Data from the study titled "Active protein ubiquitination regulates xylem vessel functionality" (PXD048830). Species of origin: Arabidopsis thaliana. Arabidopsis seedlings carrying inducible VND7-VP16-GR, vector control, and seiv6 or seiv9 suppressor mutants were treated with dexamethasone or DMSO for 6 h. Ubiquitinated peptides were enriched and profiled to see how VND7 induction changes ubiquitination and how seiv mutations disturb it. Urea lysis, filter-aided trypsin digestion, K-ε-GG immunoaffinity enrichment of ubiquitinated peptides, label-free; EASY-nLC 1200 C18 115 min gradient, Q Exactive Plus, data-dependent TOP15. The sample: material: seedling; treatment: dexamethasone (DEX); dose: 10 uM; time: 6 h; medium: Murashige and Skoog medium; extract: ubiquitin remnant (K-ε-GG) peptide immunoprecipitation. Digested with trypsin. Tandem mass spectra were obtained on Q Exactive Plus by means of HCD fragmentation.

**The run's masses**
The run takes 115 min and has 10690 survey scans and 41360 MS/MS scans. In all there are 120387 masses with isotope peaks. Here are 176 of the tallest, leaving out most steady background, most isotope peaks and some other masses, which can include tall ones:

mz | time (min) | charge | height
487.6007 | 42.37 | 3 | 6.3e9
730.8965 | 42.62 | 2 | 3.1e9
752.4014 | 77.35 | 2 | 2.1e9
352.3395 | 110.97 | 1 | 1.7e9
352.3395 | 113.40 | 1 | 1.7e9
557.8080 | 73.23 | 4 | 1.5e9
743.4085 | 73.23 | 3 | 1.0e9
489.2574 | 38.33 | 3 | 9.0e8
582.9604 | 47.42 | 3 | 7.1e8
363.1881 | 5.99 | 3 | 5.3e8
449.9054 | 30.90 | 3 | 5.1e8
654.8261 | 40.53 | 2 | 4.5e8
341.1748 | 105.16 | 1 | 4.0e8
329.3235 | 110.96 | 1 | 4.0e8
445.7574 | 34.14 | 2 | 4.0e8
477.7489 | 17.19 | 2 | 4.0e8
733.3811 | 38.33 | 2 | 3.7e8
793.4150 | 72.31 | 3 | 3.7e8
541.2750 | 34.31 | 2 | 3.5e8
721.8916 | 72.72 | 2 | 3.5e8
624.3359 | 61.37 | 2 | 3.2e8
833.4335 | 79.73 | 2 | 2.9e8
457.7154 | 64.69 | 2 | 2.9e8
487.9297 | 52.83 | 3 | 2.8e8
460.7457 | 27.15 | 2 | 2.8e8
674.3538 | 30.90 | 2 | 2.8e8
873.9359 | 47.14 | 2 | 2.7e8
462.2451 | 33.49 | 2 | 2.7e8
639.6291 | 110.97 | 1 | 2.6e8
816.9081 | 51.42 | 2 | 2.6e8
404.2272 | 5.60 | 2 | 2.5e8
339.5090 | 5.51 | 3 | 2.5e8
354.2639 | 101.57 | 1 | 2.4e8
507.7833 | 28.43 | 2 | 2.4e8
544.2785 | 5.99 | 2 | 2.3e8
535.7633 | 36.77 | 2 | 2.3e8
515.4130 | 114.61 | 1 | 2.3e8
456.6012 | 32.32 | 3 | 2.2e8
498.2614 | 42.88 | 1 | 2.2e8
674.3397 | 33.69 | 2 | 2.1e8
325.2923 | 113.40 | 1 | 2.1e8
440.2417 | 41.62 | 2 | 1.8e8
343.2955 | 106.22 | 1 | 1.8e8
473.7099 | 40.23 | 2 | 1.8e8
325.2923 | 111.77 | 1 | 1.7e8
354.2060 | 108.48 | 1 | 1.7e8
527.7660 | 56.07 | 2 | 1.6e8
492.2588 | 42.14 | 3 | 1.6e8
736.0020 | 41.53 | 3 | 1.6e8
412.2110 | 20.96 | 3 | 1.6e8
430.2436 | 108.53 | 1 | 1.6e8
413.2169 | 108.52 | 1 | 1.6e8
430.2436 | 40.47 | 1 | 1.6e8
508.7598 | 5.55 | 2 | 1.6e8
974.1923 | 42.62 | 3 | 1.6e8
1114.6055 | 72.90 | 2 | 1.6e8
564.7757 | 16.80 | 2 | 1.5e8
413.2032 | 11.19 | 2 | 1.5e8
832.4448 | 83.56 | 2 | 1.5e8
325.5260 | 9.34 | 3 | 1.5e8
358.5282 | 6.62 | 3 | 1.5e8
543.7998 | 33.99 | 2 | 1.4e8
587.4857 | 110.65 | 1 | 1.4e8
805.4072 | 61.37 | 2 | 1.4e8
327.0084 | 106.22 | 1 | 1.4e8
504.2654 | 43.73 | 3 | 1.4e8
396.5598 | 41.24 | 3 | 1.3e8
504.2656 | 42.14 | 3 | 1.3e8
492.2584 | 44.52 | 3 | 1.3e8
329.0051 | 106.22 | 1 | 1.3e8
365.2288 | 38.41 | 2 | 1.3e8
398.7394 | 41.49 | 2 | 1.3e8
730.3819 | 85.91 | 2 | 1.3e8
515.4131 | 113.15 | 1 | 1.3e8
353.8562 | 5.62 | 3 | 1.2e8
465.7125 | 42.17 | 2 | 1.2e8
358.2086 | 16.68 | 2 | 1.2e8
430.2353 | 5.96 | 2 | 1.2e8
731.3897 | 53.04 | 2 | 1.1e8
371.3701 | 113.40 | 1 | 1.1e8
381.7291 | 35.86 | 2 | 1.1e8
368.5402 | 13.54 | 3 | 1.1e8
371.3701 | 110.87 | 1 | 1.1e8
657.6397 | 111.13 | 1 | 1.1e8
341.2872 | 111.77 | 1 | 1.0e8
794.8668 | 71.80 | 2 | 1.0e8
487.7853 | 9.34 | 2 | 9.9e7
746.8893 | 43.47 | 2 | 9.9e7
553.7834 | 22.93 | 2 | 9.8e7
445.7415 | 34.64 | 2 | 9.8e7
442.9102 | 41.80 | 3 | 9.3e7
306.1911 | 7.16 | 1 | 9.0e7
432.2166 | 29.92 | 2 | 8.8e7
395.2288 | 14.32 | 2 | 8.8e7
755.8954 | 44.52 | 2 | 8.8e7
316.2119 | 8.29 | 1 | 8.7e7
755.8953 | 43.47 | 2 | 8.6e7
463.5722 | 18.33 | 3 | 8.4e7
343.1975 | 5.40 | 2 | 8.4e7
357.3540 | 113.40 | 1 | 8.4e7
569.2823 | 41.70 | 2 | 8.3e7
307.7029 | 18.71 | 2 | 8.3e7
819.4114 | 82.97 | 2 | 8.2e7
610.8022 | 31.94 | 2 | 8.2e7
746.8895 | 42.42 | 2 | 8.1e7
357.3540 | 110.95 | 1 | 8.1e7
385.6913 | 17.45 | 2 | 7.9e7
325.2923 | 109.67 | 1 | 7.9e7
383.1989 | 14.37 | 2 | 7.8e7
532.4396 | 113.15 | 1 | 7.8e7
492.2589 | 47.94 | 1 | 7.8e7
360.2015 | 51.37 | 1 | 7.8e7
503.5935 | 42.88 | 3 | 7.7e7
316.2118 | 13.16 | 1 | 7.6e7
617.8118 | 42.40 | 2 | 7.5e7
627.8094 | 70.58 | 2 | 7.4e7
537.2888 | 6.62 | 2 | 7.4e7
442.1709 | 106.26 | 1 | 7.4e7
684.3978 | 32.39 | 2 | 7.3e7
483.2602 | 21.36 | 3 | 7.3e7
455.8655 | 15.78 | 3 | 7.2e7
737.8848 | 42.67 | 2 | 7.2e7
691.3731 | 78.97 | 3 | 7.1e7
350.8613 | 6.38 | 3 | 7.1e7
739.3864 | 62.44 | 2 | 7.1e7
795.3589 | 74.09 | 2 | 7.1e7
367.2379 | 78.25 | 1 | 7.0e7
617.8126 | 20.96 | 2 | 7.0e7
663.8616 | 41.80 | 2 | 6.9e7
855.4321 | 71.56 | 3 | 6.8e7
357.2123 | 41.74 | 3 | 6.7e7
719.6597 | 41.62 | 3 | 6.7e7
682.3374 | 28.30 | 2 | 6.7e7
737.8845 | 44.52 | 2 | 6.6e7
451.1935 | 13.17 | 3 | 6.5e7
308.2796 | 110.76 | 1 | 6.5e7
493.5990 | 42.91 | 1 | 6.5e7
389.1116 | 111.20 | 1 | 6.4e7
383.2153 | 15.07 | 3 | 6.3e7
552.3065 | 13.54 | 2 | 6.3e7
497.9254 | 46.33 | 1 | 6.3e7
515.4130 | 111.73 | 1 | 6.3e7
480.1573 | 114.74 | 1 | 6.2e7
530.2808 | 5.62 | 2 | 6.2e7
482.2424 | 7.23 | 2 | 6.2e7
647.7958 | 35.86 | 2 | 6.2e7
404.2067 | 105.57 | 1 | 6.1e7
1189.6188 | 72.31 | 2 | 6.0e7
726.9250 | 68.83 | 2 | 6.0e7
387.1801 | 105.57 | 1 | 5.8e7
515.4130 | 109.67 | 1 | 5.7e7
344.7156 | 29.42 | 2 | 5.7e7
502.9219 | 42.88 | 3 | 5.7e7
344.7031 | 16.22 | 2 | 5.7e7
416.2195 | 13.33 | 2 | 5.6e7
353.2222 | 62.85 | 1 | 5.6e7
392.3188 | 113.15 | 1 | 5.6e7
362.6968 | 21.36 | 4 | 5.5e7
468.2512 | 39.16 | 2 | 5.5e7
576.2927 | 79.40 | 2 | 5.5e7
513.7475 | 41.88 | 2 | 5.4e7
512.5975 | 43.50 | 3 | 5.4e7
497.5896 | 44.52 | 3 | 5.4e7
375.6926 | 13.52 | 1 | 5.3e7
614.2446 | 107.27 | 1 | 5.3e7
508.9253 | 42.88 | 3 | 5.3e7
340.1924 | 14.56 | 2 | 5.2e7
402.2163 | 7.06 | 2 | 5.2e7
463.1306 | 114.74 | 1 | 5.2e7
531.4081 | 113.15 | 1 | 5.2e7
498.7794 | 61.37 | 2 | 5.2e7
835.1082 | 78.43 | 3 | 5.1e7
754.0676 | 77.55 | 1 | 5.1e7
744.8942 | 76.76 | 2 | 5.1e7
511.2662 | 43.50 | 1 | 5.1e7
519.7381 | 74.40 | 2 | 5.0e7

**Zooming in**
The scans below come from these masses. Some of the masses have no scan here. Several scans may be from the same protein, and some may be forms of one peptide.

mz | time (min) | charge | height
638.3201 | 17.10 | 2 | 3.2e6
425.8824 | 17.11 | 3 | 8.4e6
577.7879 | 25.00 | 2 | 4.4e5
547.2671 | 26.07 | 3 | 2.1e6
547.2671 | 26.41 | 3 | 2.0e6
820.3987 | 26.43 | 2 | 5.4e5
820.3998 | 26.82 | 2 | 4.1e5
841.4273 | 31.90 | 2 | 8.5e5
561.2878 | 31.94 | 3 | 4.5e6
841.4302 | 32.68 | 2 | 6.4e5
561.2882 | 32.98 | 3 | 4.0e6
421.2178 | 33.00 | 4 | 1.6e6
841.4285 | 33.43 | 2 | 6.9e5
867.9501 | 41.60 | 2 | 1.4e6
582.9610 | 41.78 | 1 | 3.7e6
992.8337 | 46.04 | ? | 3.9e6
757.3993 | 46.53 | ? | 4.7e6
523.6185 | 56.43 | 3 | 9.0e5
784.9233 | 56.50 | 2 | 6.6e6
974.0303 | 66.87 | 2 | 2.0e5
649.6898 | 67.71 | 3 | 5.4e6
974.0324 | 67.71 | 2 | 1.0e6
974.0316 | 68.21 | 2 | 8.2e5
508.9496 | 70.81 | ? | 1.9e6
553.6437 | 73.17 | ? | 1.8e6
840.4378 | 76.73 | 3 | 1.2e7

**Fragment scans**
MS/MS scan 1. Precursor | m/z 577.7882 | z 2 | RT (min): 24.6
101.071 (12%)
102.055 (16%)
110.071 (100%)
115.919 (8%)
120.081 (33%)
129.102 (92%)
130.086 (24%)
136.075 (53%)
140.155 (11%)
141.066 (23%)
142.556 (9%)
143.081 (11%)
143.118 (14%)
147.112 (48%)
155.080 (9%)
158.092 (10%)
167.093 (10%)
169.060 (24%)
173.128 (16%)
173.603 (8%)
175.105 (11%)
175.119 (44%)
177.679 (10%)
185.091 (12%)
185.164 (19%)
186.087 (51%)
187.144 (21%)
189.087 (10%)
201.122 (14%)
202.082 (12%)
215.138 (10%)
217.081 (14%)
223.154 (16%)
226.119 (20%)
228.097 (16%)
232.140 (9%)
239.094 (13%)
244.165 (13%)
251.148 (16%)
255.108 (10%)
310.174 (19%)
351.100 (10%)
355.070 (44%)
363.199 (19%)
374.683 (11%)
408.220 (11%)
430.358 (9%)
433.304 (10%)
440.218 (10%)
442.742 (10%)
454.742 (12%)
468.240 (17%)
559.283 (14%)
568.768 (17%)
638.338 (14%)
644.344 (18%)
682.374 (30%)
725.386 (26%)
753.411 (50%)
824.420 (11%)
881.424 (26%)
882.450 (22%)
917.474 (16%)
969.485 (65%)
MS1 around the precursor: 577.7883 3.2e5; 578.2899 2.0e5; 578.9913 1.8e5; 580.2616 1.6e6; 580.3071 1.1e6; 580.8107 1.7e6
Interpretation: ANSEATLGTYK
Estimated confidence: very strong
Peak labels: imm E = 102.055; y1-H2O = 129.102; y1-NH3 = 130.086; imm Y = 136.075; y1 = 147.112; a2 = 158.092; b2-NH3 = 169.060; b2 = 186.087; b3-H2O = 255.108; y2 = 310.174; y4 = 468.240; y6 = 682.374; y7 = 753.411; y8 = 882.450; y9 = 969.485

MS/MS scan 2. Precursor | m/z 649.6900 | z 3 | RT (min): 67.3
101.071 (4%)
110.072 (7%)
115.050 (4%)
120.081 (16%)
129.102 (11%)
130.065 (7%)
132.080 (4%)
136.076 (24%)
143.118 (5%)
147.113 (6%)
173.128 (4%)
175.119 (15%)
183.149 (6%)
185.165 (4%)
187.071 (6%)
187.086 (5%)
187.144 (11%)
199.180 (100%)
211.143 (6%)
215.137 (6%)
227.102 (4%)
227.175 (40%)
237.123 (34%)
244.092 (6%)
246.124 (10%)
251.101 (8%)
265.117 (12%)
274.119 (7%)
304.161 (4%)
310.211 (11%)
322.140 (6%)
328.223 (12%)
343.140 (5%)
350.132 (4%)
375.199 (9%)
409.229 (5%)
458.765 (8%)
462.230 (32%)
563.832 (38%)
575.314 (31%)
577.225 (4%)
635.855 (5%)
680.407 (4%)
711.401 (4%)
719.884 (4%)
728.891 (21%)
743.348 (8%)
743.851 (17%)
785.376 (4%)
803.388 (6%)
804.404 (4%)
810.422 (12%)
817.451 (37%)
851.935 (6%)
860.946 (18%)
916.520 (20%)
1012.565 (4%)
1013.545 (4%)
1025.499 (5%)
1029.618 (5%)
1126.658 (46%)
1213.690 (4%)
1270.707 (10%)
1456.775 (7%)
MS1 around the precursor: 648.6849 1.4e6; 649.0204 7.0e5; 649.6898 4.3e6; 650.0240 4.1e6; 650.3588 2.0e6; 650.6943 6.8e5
Interpretation: LITYGEGSPLVK(gg)ISAER
Estimated confidence: very strong
Peak labels: imm Y = 136.076; y1 = 175.119; internal PL-CO = 183.149; internal GE = 187.071; internal IT-CO = 187.144; a2 = 199.180; internal PL = 211.143; internal IT = 215.137; b2 = 227.175; internal TY-CO = 237.123; internal GEG = 244.092; internal TY = 265.117; y2 = 304.161; b3-H2O = 310.211; internal TYG = 322.140; b3 = 328.223; internal YGE = 350.132; y3 = 375.199; y6 2+ = 409.229; y7 2+ = 458.765; y4 = 462.230; y9 2+ = 563.832; y5 = 575.314; y11 2+ = 635.855; y13-H2O 2+ = 719.884; y13 2+ = 728.891; b8-H2O = 803.388; y14 2+ = 810.422; y6 = 817.451; y15-H2O 2+ = 851.935; y15 2+ = 860.946; y7 = 916.520; y9 = 1126.658; y10 = 1213.690; y11 = 1270.707; y13 = 1456.775

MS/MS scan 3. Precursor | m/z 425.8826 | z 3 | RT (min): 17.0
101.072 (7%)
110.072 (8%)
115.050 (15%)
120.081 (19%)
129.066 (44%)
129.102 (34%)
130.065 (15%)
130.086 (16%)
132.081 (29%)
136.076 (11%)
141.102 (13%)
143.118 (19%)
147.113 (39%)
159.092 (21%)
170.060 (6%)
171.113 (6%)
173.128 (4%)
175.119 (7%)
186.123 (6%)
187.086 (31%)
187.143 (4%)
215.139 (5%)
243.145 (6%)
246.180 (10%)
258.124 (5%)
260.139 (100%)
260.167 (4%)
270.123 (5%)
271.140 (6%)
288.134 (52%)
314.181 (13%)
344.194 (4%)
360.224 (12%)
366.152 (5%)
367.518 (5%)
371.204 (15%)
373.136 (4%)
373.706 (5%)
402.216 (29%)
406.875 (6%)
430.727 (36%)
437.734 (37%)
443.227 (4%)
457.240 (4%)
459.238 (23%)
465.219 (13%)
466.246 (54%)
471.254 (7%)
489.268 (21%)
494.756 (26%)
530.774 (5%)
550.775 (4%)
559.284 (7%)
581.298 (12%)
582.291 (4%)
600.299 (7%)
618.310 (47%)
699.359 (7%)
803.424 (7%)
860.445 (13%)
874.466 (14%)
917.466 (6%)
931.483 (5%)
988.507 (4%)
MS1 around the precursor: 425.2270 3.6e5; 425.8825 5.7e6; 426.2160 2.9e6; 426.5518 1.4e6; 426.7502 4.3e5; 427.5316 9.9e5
Interpretation: TWAGK(gg)EENVK
Estimated confidence: very strong
Peak labels: internal AG-CO = 101.072; internal AG = 129.066; y1-H2O = 129.102; y1-NH3 = 130.086; y1 = 147.113; imm W = 159.092; y2 = 246.180; internal WA = 258.124; a2 = 260.139; b2-H2O = 270.123; b2 = 288.134; y3 = 360.224; internal AGK(gg) = 371.204; internal EEN = 373.136; y6 2+ = 430.727; y7 2+ = 459.238; y4-H2O = 471.254; y4 = 489.268; y8 2+ = 494.756; y5-H2O = 600.299; y5 = 618.310; y6 = 860.445; y7 = 917.466; y8 = 988.507

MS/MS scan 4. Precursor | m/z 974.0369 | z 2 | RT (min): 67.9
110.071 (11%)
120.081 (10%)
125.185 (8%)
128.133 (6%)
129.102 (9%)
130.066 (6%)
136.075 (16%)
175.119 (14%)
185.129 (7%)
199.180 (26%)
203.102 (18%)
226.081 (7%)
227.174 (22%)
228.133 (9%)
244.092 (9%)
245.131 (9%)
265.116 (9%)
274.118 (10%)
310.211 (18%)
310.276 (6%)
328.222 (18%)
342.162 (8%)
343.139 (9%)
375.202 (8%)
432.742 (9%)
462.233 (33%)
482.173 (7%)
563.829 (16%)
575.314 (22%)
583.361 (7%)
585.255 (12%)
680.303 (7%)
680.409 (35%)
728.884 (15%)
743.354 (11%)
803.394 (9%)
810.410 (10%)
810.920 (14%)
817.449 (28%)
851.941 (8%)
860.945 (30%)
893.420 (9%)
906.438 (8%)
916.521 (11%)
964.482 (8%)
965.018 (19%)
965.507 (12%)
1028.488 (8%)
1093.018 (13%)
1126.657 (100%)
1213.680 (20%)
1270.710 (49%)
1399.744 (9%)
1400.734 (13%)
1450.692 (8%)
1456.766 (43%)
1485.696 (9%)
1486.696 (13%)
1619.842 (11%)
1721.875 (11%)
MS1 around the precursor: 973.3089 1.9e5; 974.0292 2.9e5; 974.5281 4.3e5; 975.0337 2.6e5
The same neutral mass as scan 2, at another charge. Recurring here: scan 2's y9, y9 2+, y10, y11, y13, y13 2+, y14 2+ and y15 2+.
Interpretation: LITYGEGSPLVK(gg)ISAER
Estimated confidence: strong
Peak labels: imm Y = 136.075; y1 = 175.119; a2 = 199.180; internal GEG-H2O = 226.081; b2 = 227.174; internal GEG = 244.092; internal TY = 265.116; b3-H2O = 310.211; b3 = 328.222; y3 = 375.202; y4 = 462.233; y9 2+ = 563.829; y5 = 575.314; y13 2+ = 728.884; b8-H2O = 803.394; y14 2+ = 810.410; y6 = 817.449; y15-H2O 2+ = 851.941; y15 2+ = 860.945; y7 = 916.521; parent-H2O 2+ = 965.018; parent-NH3 2+ = 965.507; y9 = 1126.657; y10 = 1213.680; y11 = 1270.710; y12 = 1399.744; y13 = 1456.766; y14 = 1619.842

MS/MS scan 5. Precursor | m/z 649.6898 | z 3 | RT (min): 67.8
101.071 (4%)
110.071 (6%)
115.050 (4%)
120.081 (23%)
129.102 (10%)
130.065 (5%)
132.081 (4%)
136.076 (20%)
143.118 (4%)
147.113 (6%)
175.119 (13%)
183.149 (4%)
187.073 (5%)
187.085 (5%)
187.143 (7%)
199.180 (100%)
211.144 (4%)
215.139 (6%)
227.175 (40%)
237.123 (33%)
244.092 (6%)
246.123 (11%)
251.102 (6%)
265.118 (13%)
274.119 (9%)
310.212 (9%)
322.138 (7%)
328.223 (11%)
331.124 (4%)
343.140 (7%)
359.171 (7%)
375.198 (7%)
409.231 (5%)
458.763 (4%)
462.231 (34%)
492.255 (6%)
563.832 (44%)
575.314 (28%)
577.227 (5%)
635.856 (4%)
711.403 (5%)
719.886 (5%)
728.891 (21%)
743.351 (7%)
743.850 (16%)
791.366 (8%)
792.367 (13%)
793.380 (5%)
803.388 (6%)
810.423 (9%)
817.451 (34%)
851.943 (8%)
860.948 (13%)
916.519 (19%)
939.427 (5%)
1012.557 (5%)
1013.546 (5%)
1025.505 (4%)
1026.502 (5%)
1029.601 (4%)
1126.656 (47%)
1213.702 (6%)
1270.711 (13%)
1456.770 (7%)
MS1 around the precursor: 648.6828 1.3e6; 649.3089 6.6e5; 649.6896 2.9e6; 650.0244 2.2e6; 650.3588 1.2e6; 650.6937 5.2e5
The same precursor as scan 2. The peaks in common include that scan's y9, y9 2+, y11, y11 2+, y13, y13 2+, y14 2+ and y15 2+.
Interpretation: LITYGEGSPLVK(gg)ISAER
Estimated confidence: very strong
Peak labels: imm Y = 136.076; y1 = 175.119; internal PL-CO = 183.149; internal GE = 187.073; internal IT-CO = 187.143; a2 = 199.180; internal PL = 211.144; internal IT = 215.139; b2 = 227.175; internal TY-CO = 237.123; internal GEG = 244.092; internal TY = 265.118; b3-H2O = 310.212; internal TYG = 322.138; b3 = 328.223; internal GEGS = 331.124; y3 = 375.198; y6 2+ = 409.231; y7 2+ = 458.763; y4 = 462.231; y9 2+ = 563.832; y5 = 575.314; y11 2+ = 635.856; y13-H2O 2+ = 719.886; y13 2+ = 728.891; b8-H2O = 803.388; y14 2+ = 810.423; y6 = 817.451; y15-H2O 2+ = 851.943; y15 2+ = 860.948; y7 = 916.519; y8 = 1029.601; y9 = 1126.656; y11 = 1270.711; y13 = 1456.770

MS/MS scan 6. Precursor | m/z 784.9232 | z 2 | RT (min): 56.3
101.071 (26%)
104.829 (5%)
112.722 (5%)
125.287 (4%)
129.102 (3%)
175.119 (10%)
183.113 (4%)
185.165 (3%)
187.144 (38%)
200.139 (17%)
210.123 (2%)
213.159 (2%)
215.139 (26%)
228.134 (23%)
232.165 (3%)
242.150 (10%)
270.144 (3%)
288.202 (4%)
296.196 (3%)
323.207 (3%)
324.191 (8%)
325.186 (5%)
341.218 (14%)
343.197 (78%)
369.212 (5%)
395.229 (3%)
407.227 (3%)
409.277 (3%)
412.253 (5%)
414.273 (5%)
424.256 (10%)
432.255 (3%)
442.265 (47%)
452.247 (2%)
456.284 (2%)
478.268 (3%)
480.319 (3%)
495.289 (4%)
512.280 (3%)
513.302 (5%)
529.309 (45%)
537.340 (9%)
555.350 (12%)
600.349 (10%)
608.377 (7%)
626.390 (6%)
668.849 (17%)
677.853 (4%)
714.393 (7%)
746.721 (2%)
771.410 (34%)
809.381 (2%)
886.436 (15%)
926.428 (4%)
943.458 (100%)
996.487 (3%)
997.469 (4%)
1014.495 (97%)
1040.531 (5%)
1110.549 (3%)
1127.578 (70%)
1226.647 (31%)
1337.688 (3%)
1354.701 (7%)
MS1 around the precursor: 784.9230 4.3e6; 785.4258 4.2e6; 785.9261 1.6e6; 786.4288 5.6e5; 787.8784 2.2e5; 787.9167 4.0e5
Interpretation: TIQVLAGDGNAPGSIR
Estimated confidence: very strong
Peak labels: imm Q = 101.071; y1 = 175.119; internal VL-CO = 185.165; a2 = 187.144; internal QV-CO = 200.139; internal VL = 213.159; b2 = 215.139; internal QV = 228.134; internal IQ = 242.150; y2 = 288.202; b3-H2O = 325.186; internal IQV = 341.218; b3 = 343.197; internal QVLA = 412.253; a4 = 414.273; b4-H2O = 424.256; y4 = 432.255; b4 = 442.265; y5-NH3 = 512.280; y5 = 529.309; b5-H2O = 537.340; b5 = 555.350; y6 = 600.349; b6-H2O = 608.377; b6 = 626.390; y14-H2O 2+ = 668.849; y14 2+ = 677.853; y7 = 714.393; y8 = 771.410; y9 = 886.436; y10-NH3 = 926.428; y10 = 943.458; y11-H2O = 996.487; y11-NH3 = 997.469; y11 = 1014.495; b11 = 1040.531; y12-NH3 = 1110.549; y12 = 1127.578; y13 = 1226.647; y14-NH3 = 1337.688; y14 = 1354.701

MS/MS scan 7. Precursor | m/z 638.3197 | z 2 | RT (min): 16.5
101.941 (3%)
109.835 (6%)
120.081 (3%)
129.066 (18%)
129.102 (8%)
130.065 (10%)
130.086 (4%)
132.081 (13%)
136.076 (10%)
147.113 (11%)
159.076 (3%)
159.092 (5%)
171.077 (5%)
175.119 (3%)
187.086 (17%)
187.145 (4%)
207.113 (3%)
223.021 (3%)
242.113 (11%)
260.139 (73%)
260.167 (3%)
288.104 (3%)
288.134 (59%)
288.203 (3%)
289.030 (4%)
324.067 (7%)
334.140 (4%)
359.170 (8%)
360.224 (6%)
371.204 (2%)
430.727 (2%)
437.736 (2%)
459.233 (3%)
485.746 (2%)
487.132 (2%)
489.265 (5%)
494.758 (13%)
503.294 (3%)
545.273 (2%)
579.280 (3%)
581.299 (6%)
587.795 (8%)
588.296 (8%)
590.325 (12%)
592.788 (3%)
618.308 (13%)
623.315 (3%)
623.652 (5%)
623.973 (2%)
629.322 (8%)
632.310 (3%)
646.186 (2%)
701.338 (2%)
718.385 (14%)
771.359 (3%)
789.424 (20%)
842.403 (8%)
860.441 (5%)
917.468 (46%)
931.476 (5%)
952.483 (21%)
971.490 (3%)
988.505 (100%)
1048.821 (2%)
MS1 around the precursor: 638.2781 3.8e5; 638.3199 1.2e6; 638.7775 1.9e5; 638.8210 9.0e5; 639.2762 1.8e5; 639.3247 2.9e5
Same neutral mass as scan 3, in a different charge state and at about the same time. The peaks in common include that scan's y4, y5, y6, y6 2+, y7, y7 2+, y8 and y8 2+.
Interpretation: TWAGK(gg)EENVK
Estimated confidence: very strong
Peak labels: internal AG = 129.066; y1-H2O = 129.102; y1-NH3 = 130.086; y1 = 147.113; imm W = 159.092; a2 = 260.139; b2 = 288.134; b3 = 359.170; y3 = 360.224; internal AGK(gg) = 371.204; y6 2+ = 430.727; y7 2+ = 459.233; y8-H2O 2+ = 485.746; y4 = 489.265; y8 2+ = 494.758; y9-NH3 2+ = 579.280; y9 2+ = 587.795; y9 2+ isotope = 588.296; y5 = 618.308; y6 = 860.441; y7 = 917.468; y8 = 988.505

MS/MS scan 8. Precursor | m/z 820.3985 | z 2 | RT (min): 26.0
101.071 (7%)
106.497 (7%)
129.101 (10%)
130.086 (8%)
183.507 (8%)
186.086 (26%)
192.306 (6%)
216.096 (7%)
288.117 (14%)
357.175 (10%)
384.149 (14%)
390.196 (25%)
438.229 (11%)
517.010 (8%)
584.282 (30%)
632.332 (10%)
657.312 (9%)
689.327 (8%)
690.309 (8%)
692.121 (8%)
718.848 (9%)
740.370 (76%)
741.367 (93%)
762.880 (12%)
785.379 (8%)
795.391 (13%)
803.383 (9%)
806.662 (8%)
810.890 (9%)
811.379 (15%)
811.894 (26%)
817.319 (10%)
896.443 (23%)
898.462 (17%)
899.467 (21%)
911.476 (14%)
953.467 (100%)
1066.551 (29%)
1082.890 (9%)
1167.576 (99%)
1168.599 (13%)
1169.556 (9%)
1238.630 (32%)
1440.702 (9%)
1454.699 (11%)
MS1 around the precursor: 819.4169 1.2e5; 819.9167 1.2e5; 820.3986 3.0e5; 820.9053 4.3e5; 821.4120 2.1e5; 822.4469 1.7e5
Against scan 1, this peptide measures about 485.22 Da heavier. Shared peaks include scan 1's b2. Shifted by that mass: scan 1's y1 to 632.332 (y5 here), y2 to 795.391 (y6 here), y4 to 953.467 (y8 here), y7 to 1238.630 (y11 here), y9 to 1454.699 (y13 here).
Interpretation: ANSEATLGTYK(gg)GDAK
Estimated confidence: very strong
Peak labels: y1-H2O = 129.101; y1-NH3 = 130.086; b2 = 186.086; internal SEA = 288.117; b4-H2O = 384.149; y4 = 390.196; y5 = 632.332; y13-H2O 2+ = 718.848; y6 = 795.391; y7 = 896.443; y8 = 953.467; y9 = 1066.551; y11 = 1238.630; y13 = 1454.699

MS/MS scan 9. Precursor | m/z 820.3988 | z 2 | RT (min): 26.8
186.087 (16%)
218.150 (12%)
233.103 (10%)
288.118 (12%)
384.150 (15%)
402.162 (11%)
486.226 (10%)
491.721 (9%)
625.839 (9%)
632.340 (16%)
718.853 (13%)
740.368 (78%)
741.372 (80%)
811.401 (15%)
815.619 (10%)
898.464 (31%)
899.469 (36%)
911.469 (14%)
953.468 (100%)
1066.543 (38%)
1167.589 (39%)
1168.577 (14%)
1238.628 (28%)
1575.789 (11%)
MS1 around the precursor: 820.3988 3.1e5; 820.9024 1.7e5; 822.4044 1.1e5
The same precursor as scan 8. Shared peaks include that scan's b2, y5, y8, y9 and y11.
Interpretation: ANSEATLGTYK(gg)GDAK
Estimated confidence: very strong
Peak labels: b2 = 186.087; y2 = 218.150; internal SEA = 288.118; b4-H2O = 384.150; b4 = 402.162; y5 = 632.340; y13-H2O 2+ = 718.853; parent-H2O 2+ = 811.401; y8 = 953.468; y9 = 1066.543; y10 = 1167.589; y11 = 1238.628

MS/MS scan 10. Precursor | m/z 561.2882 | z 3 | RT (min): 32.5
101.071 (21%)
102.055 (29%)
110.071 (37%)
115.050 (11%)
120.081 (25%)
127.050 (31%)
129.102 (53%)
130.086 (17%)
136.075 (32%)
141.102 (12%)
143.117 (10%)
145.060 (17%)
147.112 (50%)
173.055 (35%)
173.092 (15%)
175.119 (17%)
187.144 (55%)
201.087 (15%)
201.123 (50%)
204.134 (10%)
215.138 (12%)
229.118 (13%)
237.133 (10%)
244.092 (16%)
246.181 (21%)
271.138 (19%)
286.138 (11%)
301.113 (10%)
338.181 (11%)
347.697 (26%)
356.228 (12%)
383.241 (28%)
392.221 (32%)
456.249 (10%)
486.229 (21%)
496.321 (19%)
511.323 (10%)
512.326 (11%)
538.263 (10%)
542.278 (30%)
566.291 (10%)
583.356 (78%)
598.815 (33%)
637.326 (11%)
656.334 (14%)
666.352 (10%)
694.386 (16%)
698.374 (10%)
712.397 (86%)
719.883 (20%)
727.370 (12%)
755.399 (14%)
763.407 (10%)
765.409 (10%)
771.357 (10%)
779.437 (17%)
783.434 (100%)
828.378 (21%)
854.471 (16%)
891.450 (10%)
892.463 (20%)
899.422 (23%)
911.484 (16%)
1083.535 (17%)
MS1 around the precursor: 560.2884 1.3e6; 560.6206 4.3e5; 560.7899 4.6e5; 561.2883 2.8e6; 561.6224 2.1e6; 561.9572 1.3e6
Interpretation: GDAK(gg)LGDGAAESLHVK
Estimated confidence: very strong
Peak labels: imm E = 102.055; imm H = 110.071; y1-H2O = 129.102; y1-NH3 = 130.086; a2 = 145.060; y1 = 147.112; b2 = 173.055; internal AE-CO = 173.092; internal AE = 201.087; internal SL = 201.123; internal HV = 237.133; b3 = 244.092; y2 = 246.181; internal LGD = 286.138; internal GDGA = 301.113; internal SLH = 338.181; y6-H2O 2+ = 347.697; internal K(gg)L = 356.228; y3 = 383.241; y7 2+ = 392.221; y9 2+ = 456.249; b4 = 486.229; y4 = 496.321; y11 2+ = 542.278; y5 = 583.356; y12 2+ = 598.815; b6 = 656.334; y6-H2O = 694.386; y6 = 712.397; y13 2+ = 719.883; y14 2+ = 755.399; b7 = 771.357; y7 = 783.434; b8 = 828.378; y8 = 854.471; b9 = 899.422; y9 = 911.484; y11 = 1083.535

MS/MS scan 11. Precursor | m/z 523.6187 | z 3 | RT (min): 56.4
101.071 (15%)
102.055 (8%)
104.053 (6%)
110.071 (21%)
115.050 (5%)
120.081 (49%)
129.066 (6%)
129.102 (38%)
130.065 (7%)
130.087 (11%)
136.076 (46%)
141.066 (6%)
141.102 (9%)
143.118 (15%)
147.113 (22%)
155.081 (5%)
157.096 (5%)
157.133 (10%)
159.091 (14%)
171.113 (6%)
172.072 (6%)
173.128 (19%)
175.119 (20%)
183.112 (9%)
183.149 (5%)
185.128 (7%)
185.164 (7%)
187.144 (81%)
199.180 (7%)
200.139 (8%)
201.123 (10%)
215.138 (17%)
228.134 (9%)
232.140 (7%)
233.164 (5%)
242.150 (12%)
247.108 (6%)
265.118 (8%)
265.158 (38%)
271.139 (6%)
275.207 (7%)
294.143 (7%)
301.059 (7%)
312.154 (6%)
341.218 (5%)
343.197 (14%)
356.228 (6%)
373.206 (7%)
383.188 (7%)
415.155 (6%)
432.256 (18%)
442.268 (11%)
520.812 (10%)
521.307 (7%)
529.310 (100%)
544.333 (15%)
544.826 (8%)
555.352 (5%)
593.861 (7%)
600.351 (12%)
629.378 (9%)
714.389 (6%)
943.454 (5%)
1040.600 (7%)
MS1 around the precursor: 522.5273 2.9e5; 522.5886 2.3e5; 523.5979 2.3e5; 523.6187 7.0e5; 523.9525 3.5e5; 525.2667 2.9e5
The same neutral mass as scan 6, in a different charge state and at about the same time. Shared peaks include that scan's b4, b5, y1, y4, y5, y6, y7 and y10.
Interpretation: TIQVLAGDGNAPGSIR
Estimated confidence: very strong
Peak labels: imm Q = 101.071; y1 = 175.119; a2 = 187.144; b2 = 215.138; internal LAG = 242.150; y5 2+ = 265.158; internal IQV = 341.218; b3 = 343.197; y4 = 432.256; b4 = 442.268; y5 = 529.310; b5 = 555.352; y6 = 600.351; y7 = 714.389; y10 = 943.454

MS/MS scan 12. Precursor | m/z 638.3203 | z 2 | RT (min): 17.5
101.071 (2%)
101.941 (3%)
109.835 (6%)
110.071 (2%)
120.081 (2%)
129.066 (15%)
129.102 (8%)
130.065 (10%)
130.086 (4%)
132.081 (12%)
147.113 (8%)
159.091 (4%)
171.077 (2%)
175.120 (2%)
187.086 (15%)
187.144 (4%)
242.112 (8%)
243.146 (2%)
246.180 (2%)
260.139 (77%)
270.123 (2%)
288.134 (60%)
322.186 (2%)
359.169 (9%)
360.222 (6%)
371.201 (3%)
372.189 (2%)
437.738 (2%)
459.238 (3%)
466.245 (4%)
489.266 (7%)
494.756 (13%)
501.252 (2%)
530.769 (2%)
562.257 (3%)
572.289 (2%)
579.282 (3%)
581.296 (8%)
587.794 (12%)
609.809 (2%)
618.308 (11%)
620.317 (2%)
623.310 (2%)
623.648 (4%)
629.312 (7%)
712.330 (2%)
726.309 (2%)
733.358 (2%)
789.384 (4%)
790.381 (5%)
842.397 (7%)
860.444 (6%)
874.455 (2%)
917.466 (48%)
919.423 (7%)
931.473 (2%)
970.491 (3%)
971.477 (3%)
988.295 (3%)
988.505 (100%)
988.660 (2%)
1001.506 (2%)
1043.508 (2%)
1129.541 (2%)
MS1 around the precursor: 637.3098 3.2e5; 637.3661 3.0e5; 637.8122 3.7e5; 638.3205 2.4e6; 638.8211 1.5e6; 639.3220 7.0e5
Same neutral mass as scan 3, at another charge. The peaks in common include scan 3's y3, y4, y5, y6, y7, y7 2+, y8 and y8 2+.
Interpretation: TWAGK(gg)EENVK
Estimated confidence: very strong
Peak labels: internal AG-CO = 101.071; internal AG = 129.066; y1-H2O = 129.102; y1-NH3 = 130.086; y1 = 147.113; imm W = 159.091; y2 = 246.180; a2 = 260.139; b2-H2O = 270.123; b2 = 288.134; b3 = 359.169; y3 = 360.222; internal AGK(gg) = 371.201; internal K(gg)E = 372.189; y7 2+ = 459.238; y4 = 489.266; y8 2+ = 494.756; y9-NH3 2+ = 579.282; y9 2+ = 587.794; y5 = 618.308; parent-H2O 2+ = 629.312; y6 = 860.444; y7 = 917.466; y8-H2O = 970.491; y8-NH3 = 971.477; y8 = 988.505

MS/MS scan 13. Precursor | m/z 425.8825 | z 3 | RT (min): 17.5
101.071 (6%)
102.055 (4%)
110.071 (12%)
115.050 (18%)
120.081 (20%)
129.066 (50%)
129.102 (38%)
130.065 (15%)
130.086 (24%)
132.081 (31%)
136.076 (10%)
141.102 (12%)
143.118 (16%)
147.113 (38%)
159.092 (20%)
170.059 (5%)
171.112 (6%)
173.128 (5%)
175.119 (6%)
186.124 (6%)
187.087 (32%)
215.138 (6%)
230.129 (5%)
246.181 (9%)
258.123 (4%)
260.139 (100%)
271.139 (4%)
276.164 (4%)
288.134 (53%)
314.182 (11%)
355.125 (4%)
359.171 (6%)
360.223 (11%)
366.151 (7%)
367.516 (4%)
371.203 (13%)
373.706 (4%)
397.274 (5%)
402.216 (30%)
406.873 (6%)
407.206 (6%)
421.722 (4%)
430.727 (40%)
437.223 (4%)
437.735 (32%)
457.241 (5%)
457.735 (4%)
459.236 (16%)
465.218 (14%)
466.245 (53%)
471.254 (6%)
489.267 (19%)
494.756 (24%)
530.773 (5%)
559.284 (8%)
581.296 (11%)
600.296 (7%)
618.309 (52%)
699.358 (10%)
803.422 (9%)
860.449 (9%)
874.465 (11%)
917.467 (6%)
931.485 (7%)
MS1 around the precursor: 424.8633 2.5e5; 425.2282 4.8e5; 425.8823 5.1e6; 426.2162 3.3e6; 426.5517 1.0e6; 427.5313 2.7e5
Same precursor as scan 3. Recurring here: that scan's y3, y4, y5, y6, y6 2+, y7, y7 2+ and y8 2+.
Interpretation: TWAGK(gg)EENVK
Estimated confidence: very strong
Peak labels: internal AG-CO = 101.071; imm E = 102.055; internal AG = 129.066; y1-H2O = 129.102; y1-NH3 = 130.086; y1 = 147.113; imm W = 159.092; internal WA-CO = 230.129; y2 = 246.181; internal WA = 258.123; a2 = 260.139; b2 = 288.134; b3 = 359.171; y3 = 360.223; internal AGK(gg) = 371.203; y6-H2O 2+ = 421.722; y6 2+ = 430.727; y7 2+ = 459.236; y4-H2O = 471.254; y4 = 489.267; y8 2+ = 494.756; y5-H2O = 600.296; y5 = 618.309; y6 = 860.449; y7 = 917.467

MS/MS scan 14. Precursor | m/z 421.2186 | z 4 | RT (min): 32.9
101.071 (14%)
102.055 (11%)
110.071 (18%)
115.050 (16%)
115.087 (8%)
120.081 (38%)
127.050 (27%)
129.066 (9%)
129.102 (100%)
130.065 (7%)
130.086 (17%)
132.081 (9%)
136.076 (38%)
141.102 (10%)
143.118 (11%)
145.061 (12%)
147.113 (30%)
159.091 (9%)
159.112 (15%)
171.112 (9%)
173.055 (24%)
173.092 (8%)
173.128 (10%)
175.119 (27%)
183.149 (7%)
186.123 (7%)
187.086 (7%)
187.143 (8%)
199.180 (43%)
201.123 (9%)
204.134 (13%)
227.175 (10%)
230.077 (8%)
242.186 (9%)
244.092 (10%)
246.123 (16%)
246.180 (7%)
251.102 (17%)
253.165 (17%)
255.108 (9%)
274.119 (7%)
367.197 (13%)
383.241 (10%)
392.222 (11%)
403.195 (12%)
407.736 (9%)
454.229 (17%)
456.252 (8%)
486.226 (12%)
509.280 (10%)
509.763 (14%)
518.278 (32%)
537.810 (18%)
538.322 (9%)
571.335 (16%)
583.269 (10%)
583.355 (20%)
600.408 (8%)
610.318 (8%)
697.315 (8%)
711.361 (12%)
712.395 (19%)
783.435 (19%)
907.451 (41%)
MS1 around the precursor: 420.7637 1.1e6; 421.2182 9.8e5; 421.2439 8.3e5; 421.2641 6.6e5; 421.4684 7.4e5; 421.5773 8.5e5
Same neutral mass as scan 10, at another charge and at about the same time. The peaks in common include scan 10's y1, y2, y3, y5, y6, y7, y7 2+ and y9 2+.
Interpretation: GDAK(gg)LGDGAAESLHVK
Estimated confidence: very strong
Peak labels: imm E = 102.055; imm H = 110.071; y1-H2O = 129.102; y1-NH3 = 130.086; a2 = 145.061; y1 = 147.113; b2 = 173.055; internal GDG = 230.077; b3 = 244.092; y2 = 246.180; y3 = 383.241; y7 2+ = 392.222; y9 2+ = 456.252; b4 = 486.226; y5 = 583.355; y13-NH3 2+ = 711.361; y6 = 712.395; y7 = 783.435

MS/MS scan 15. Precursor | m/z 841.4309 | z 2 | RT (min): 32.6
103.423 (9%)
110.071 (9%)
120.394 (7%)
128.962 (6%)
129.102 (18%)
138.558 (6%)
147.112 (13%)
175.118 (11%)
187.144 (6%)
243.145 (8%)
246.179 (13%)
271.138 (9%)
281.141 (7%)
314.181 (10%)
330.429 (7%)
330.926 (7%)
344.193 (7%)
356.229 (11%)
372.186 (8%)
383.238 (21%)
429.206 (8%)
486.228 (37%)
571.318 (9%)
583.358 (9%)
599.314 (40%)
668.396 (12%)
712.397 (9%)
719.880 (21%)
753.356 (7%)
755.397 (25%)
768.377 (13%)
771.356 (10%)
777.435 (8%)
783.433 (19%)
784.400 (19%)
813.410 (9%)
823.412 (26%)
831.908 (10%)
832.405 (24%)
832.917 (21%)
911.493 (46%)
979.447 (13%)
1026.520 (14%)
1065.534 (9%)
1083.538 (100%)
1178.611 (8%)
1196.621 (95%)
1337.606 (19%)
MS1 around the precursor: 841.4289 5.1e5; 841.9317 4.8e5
The same neutral mass as scan 14, in a different charge state and at about the same time. Recurring here: that scan's b4, y1, y2, y3, y5, y6 and y7.
Interpretation: GDAK(gg)LGDGAAESLHVK
Estimated confidence: very strong
Peak labels: imm H = 110.071; y1-H2O = 129.102; y1 = 147.112; y2 = 246.179; internal AK(gg) = 314.181; internal K(gg)L = 356.229; y3 = 383.238; internal DAK(gg) = 429.206; b4 = 486.228; a5 = 571.318; y5 = 583.358; b5 = 599.314; y6 = 712.397; y13 2+ = 719.880; b7-H2O = 753.356; y14 2+ = 755.397; b15 2+ = 768.377; b7 = 771.356; y7 = 783.433; parent-NH3 2+ = 832.917; y9 = 911.493; y10 = 1026.520; y11-H2O = 1065.534; y11 = 1083.538; y12-H2O = 1178.611; y12 = 1196.621

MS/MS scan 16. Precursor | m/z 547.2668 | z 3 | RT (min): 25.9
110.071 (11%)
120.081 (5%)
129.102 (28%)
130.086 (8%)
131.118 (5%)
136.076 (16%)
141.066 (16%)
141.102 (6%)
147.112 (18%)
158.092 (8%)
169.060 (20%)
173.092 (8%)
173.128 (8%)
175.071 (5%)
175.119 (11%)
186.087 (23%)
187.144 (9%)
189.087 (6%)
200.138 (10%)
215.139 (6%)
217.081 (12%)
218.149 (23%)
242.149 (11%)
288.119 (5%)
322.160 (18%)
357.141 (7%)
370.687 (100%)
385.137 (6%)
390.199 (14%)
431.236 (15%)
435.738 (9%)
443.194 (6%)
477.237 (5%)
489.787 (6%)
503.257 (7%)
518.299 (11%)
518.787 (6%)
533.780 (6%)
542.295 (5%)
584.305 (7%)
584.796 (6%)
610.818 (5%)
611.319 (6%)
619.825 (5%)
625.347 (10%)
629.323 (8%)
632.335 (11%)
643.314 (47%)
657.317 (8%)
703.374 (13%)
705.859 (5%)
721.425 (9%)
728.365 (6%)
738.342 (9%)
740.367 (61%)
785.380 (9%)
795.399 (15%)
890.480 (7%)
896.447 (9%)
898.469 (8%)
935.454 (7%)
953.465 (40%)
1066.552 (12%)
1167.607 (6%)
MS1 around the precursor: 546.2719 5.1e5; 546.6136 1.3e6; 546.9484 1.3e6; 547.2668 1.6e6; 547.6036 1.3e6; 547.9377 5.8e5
Same neutral mass as scan 8, in a different charge state and at about the same time. Shared peaks include that scan's b2, y4, y5, y6, y7, y8 and y9.
Interpretation: ANSEATLGTYK(gg)GDAK
Estimated confidence: very strong
Peak labels: y1-H2O = 129.102; y1-NH3 = 130.086; imm Y = 136.076; y1 = 147.112; a2 = 158.092; b2-NH3 = 169.060; b2 = 186.087; y2-H2O = 200.138; y2 = 218.149; internal SEA = 288.119; b4-NH3 = 385.137; y4 = 390.199; y8 2+ = 477.237; y9 2+ = 533.780; y10 2+ = 584.305; y11-H2O 2+ = 610.818; y11-H2O 2+ isotope = 611.319; y11 2+ = 619.825; y5 = 632.335; b14-H2O 2+ = 738.342; y6 = 795.399; y7 = 896.447; y8-H2O = 935.454; y8 = 953.465; y9 = 1066.552; y10 = 1167.607

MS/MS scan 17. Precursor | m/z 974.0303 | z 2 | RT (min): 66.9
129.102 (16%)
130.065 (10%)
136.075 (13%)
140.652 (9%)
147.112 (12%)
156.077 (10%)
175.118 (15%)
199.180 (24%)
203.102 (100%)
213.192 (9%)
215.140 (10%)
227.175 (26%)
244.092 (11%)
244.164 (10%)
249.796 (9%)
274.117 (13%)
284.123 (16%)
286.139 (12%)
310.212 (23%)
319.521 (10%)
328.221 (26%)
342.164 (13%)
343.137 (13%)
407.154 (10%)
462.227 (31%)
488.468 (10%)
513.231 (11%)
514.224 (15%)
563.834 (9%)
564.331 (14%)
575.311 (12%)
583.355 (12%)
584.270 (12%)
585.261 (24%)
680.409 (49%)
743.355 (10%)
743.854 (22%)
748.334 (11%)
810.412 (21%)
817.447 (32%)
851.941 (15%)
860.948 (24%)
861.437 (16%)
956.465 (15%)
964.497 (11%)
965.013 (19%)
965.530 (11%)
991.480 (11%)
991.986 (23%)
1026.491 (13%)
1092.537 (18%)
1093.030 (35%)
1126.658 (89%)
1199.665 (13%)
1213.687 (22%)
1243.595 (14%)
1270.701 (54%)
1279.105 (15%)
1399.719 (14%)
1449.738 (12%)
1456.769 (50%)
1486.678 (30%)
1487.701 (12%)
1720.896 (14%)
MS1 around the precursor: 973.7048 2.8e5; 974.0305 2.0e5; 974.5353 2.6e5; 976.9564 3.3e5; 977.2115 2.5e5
Same neutral mass as scan 5, in a different charge state. The peaks in common include that scan's y5, y6, y9, y9 2+, y11, y13, y14 2+ and y15 2+.
Interpretation: LITYGEGSPLVK(gg)ISAER
Estimated confidence: very strong
Peak labels: imm Y = 136.075; y1 = 175.118; a2 = 199.180; internal IT = 215.140; b2 = 227.175; internal GEG = 244.092; b3-H2O = 310.212; b3 = 328.221; internal YGEG = 407.154; y4 = 462.227; y9 2+ = 563.834; y5 = 575.311; y14 2+ = 810.412; y6 = 817.447; y15-H2O 2+ = 851.941; y15 2+ = 860.948; parent-H2O 2+ = 965.013; parent-NH3 2+ = 965.530; y9 = 1126.658; y10 = 1213.687; y11 = 1270.701; y13 = 1456.769; y15 = 1720.896

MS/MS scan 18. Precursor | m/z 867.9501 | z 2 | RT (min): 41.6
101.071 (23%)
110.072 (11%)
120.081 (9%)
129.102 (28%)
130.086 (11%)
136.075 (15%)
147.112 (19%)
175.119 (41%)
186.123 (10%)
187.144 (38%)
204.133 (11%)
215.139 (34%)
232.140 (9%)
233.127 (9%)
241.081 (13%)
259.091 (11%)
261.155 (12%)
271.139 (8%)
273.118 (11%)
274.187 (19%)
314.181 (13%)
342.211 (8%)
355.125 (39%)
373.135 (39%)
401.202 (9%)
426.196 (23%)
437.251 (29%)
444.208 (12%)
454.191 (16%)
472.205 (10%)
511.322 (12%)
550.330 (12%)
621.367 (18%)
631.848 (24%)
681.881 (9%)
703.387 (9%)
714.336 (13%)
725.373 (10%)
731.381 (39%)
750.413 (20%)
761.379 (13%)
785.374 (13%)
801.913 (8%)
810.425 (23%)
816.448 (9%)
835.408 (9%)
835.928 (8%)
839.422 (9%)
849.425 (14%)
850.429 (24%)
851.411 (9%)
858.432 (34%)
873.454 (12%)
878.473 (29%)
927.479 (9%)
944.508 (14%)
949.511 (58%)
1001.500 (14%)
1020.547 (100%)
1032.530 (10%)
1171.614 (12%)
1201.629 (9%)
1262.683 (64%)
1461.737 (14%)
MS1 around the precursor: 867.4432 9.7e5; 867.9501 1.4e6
Interpretation: EENVK(gg)AAQEALYVR selected as M+1
Estimated confidence: very strong
Peak labels: imm Q = 101.071; imm Y = 136.075; y1 = 175.119; b2-H2O = 241.081; b2 = 259.091; internal AAQ = 271.139; y2 = 274.187; internal K(gg)A = 314.181; internal VK(gg) = 342.211; b3-H2O = 355.125; b3 = 373.135; y3 = 437.251; a4 = 444.208; b4-H2O = 454.191; b4 = 472.205; y4 = 550.330; y5 = 621.367; y10 2+ = 631.848; b5 = 714.336; y6 = 750.413; b6 = 785.374; parent-H2O 2+ = 858.432; y7 = 878.473; y8 = 949.511; y9 = 1020.547; y10 = 1262.683

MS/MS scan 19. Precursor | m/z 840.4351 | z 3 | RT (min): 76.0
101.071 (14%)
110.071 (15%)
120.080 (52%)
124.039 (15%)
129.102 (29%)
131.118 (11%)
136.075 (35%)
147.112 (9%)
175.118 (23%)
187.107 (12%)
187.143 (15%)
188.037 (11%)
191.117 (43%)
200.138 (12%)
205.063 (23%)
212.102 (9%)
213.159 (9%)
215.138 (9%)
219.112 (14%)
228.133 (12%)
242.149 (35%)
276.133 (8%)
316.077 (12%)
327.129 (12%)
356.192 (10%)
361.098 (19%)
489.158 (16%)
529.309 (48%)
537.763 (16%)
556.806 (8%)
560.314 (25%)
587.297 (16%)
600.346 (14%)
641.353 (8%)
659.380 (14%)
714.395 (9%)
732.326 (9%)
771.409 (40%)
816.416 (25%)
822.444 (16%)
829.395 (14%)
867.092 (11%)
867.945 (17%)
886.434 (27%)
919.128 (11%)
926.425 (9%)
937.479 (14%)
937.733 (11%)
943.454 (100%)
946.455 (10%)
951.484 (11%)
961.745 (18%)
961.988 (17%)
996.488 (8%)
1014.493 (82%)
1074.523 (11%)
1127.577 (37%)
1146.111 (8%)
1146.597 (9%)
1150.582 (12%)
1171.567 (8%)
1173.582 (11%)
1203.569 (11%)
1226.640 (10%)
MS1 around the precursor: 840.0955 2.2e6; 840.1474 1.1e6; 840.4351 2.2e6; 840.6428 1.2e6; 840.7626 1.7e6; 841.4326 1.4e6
Interpretation: AFPNDYK(gg)TIQVLAGDGNAPGSIR selected as M+1
Estimated confidence: strong
Peak labels: imm Q = 101.071; imm F = 120.080; imm Y = 136.075; y1 = 175.118; internal TI-CO = 187.143; a2 = 191.117; internal QV-CO = 200.138; internal PN = 212.102; internal VL = 213.159; internal TI = 215.138; b2 = 219.112; internal QV = 228.133; internal IQ = 242.149; internal PND = 327.129; y5 = 529.309; y6 = 600.346; internal PNDYK(gg) = 732.326; y8 = 771.409; y22 3+ = 816.416; y9 = 886.434; y10-NH3 = 926.425; y10 = 943.454; y11-H2O = 996.488; y11 = 1014.493; y12 = 1127.577; y21 2+ = 1150.582; y13 = 1226.640

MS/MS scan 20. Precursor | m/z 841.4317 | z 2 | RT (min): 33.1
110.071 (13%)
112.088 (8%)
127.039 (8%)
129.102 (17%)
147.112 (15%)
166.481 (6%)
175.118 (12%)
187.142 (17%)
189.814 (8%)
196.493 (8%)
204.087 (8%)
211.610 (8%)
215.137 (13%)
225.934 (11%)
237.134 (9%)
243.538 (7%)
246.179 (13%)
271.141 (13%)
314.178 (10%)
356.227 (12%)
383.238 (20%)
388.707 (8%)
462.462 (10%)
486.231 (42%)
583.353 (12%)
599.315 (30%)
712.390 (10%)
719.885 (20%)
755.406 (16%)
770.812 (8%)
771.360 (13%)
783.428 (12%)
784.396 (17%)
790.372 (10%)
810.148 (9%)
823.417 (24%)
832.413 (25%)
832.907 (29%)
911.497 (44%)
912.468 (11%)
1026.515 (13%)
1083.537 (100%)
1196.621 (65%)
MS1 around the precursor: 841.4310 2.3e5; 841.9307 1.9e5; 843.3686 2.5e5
Same precursor as scan 15. Shared peaks include scan 15's y6, y7, y9, y10, y11, y12, y13 2+ and y14 2+.
Interpretation: GDAK(gg)LGDGAAESLHVK
Estimated confidence: very strong
Peak labels: imm H = 110.071; y1-H2O = 129.102; y1 = 147.112; internal HV = 237.134; y2 = 246.179; internal AK(gg) = 314.178; internal K(gg)L = 356.227; y3 = 383.238; b4 = 486.231; y5 = 583.353; b5 = 599.315; y6 = 712.390; y13 2+ = 719.885; y14 2+ = 755.406; b7 = 771.360; y7 = 783.428; parent-H2O 2+ = 832.413; parent-NH3 2+ = 832.907; y9 = 911.497; y10 = 1026.515; y11 = 1083.537; y12 = 1196.621

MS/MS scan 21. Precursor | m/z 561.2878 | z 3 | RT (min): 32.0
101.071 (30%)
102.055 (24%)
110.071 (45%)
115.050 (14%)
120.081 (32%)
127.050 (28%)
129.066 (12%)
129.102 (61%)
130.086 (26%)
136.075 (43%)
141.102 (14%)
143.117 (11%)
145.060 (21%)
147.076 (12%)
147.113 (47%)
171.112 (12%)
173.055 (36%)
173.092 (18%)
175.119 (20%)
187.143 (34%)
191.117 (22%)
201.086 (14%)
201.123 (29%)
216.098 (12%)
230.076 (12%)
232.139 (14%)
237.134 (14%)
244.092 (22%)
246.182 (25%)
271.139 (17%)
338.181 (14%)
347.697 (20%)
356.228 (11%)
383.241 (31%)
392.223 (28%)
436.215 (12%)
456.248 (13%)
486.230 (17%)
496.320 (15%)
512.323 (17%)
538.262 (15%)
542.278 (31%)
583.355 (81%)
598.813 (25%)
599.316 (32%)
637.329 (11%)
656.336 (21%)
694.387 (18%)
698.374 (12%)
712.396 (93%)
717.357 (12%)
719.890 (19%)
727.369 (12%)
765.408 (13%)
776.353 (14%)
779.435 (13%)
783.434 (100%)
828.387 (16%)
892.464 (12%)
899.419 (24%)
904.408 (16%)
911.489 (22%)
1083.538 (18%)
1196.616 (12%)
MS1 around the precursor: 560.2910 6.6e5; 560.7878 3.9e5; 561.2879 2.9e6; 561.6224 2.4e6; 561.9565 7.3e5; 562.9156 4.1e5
Same precursor as scan 10. The peaks in common include scan 10's y7, y7 2+, y9, y9 2+, y11, y11 2+, y12 2+ and y13 2+.
Interpretation: GDAK(gg)LGDGAAESLHVK
Estimated confidence: very strong
Peak labels: internal GA-CO = 101.071; imm E = 102.055; imm H = 110.071; internal GA = 129.066; y1-H2O = 129.102; y1-NH3 = 130.086; internal LG-CO = 143.117; a2 = 145.060; y1 = 147.113; internal LG = 171.112; b2 = 173.055; internal AE-CO = 173.092; internal AE = 201.086; internal SL = 201.123; a3 = 216.098; internal GDG = 230.076; internal HV = 237.134; b3 = 244.092; y2 = 246.182; internal SLH = 338.181; y6-H2O 2+ = 347.697; internal K(gg)L = 356.228; y3 = 383.241; y7 2+ = 392.223; y9 2+ = 456.248; b4 = 486.230; y4 = 496.320; y11 2+ = 542.278; y5 = 583.355; y12 2+ = 598.813; b5 = 599.316; b6 = 656.336; y6-H2O = 694.387; y6 = 712.396; y13 2+ = 719.890; y7 = 783.434; b8 = 828.387; b9 = 899.419; y9 = 911.489; y11 = 1083.538; y12 = 1196.616

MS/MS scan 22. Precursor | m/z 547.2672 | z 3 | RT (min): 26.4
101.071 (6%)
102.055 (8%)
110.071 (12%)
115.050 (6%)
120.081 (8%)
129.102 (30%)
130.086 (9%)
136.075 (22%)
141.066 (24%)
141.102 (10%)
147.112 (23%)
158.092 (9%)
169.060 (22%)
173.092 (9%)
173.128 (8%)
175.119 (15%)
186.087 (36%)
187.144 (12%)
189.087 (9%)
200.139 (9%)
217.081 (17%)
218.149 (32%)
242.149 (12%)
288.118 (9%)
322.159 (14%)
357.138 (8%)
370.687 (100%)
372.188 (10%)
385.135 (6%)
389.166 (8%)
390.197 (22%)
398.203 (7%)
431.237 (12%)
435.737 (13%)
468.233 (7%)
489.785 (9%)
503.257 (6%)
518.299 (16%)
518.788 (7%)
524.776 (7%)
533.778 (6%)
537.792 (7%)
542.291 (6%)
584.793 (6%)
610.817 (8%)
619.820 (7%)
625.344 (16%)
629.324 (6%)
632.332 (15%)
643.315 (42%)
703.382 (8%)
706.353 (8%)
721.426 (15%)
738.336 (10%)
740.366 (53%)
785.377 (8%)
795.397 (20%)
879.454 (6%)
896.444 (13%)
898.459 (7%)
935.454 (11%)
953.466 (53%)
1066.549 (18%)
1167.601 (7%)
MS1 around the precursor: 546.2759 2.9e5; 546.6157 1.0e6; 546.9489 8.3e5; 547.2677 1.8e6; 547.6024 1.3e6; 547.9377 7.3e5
Same precursor as scan 16. Shared peaks include scan 16's y5, y6, y7, y8, y9, y9 2+, y10 and y11 2+.
Interpretation: ANSEATLGTYK(gg)GDAK
Estimated confidence: very strong
Peak labels: imm E = 102.055; y1-H2O = 129.102; y1-NH3 = 130.086; imm Y = 136.075; y1 = 147.112; a2 = 158.092; b2-NH3 = 169.060; b2 = 186.087; y2-H2O = 200.139; y2 = 218.149; internal SEA = 288.118; y4-H2O = 372.188; b4-NH3 = 385.135; internal SEAT = 389.166; y4 = 390.197; y6 2+ = 398.203; y8-H2O 2+ = 468.233; y9-H2O 2+ = 524.776; y9 2+ = 533.778; y11-H2O 2+ = 610.817; y11 2+ = 619.820; y5 = 632.332; b14-H2O 2+ = 738.336; y6 = 795.397; y7 = 896.444; y8-H2O = 935.454; y8 = 953.466; y9 = 1066.549; y10 = 1167.601

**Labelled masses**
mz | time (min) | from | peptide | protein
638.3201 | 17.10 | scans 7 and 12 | TWAGK(gg)EENVK | FBA8
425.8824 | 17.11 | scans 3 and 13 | TWAGK(gg)EENVK | FBA8
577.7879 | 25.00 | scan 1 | ANSEATLGTYK | FBA8
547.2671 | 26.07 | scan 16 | ANSEATLGTYK(gg)GDAK | FBA8
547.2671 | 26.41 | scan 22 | ANSEATLGTYK(gg)GDAK | FBA8
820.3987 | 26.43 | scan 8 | ANSEATLGTYK(gg)GDAK | FBA8
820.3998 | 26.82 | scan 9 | ANSEATLGTYK(gg)GDAK | FBA8
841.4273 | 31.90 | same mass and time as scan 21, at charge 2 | GDAK(gg)LGDGAAESLHVK | FBA8
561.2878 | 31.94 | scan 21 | GDAK(gg)LGDGAAESLHVK | FBA8
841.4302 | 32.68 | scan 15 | GDAK(gg)LGDGAAESLHVK | FBA8
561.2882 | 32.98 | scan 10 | GDAK(gg)LGDGAAESLHVK | FBA8
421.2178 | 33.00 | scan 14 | GDAK(gg)LGDGAAESLHVK | FBA8
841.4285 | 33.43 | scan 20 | GDAK(gg)LGDGAAESLHVK | FBA8
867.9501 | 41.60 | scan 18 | EENVK(gg)AAQEALYVR selected as M+1 | FBA8
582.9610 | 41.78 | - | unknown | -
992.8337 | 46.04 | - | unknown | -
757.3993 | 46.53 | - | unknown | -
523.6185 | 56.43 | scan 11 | TIQVLAGDGNAPGSIR | MLP423
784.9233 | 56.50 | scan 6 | TIQVLAGDGNAPGSIR | MLP423
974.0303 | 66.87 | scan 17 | LITYGEGSPLVK(gg)ISAER | MLP423
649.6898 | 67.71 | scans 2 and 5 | LITYGEGSPLVK(gg)ISAER | MLP423
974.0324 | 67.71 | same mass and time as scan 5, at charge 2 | LITYGEGSPLVK(gg)ISAER | MLP423
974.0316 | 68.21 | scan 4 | LITYGEGSPLVK(gg)ISAER | MLP423
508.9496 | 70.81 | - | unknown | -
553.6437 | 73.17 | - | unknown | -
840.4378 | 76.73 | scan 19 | AFPNDYK(gg)TIQVLAGDGNAPGSIR selected as M+1 | MLP423

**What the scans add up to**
- Scans 1, 3, 7, 8, 9, 10, 12, 13, 14, 15, 16, 18, 20, 21 and 22: 5 peptides of Fructose-bisphosphate aldolase 8, cytosolic (FBA8, Q9LF98). These scans cover residues 307-325 and 328-354 of its 358 residues.
- Scans 2, 4, 5, 6, 11, 17 and 19: 3 peptides of MLP-like protein 423 (MLP423, Q93VR4). These scans cover residues 34-73 of its 155 residues.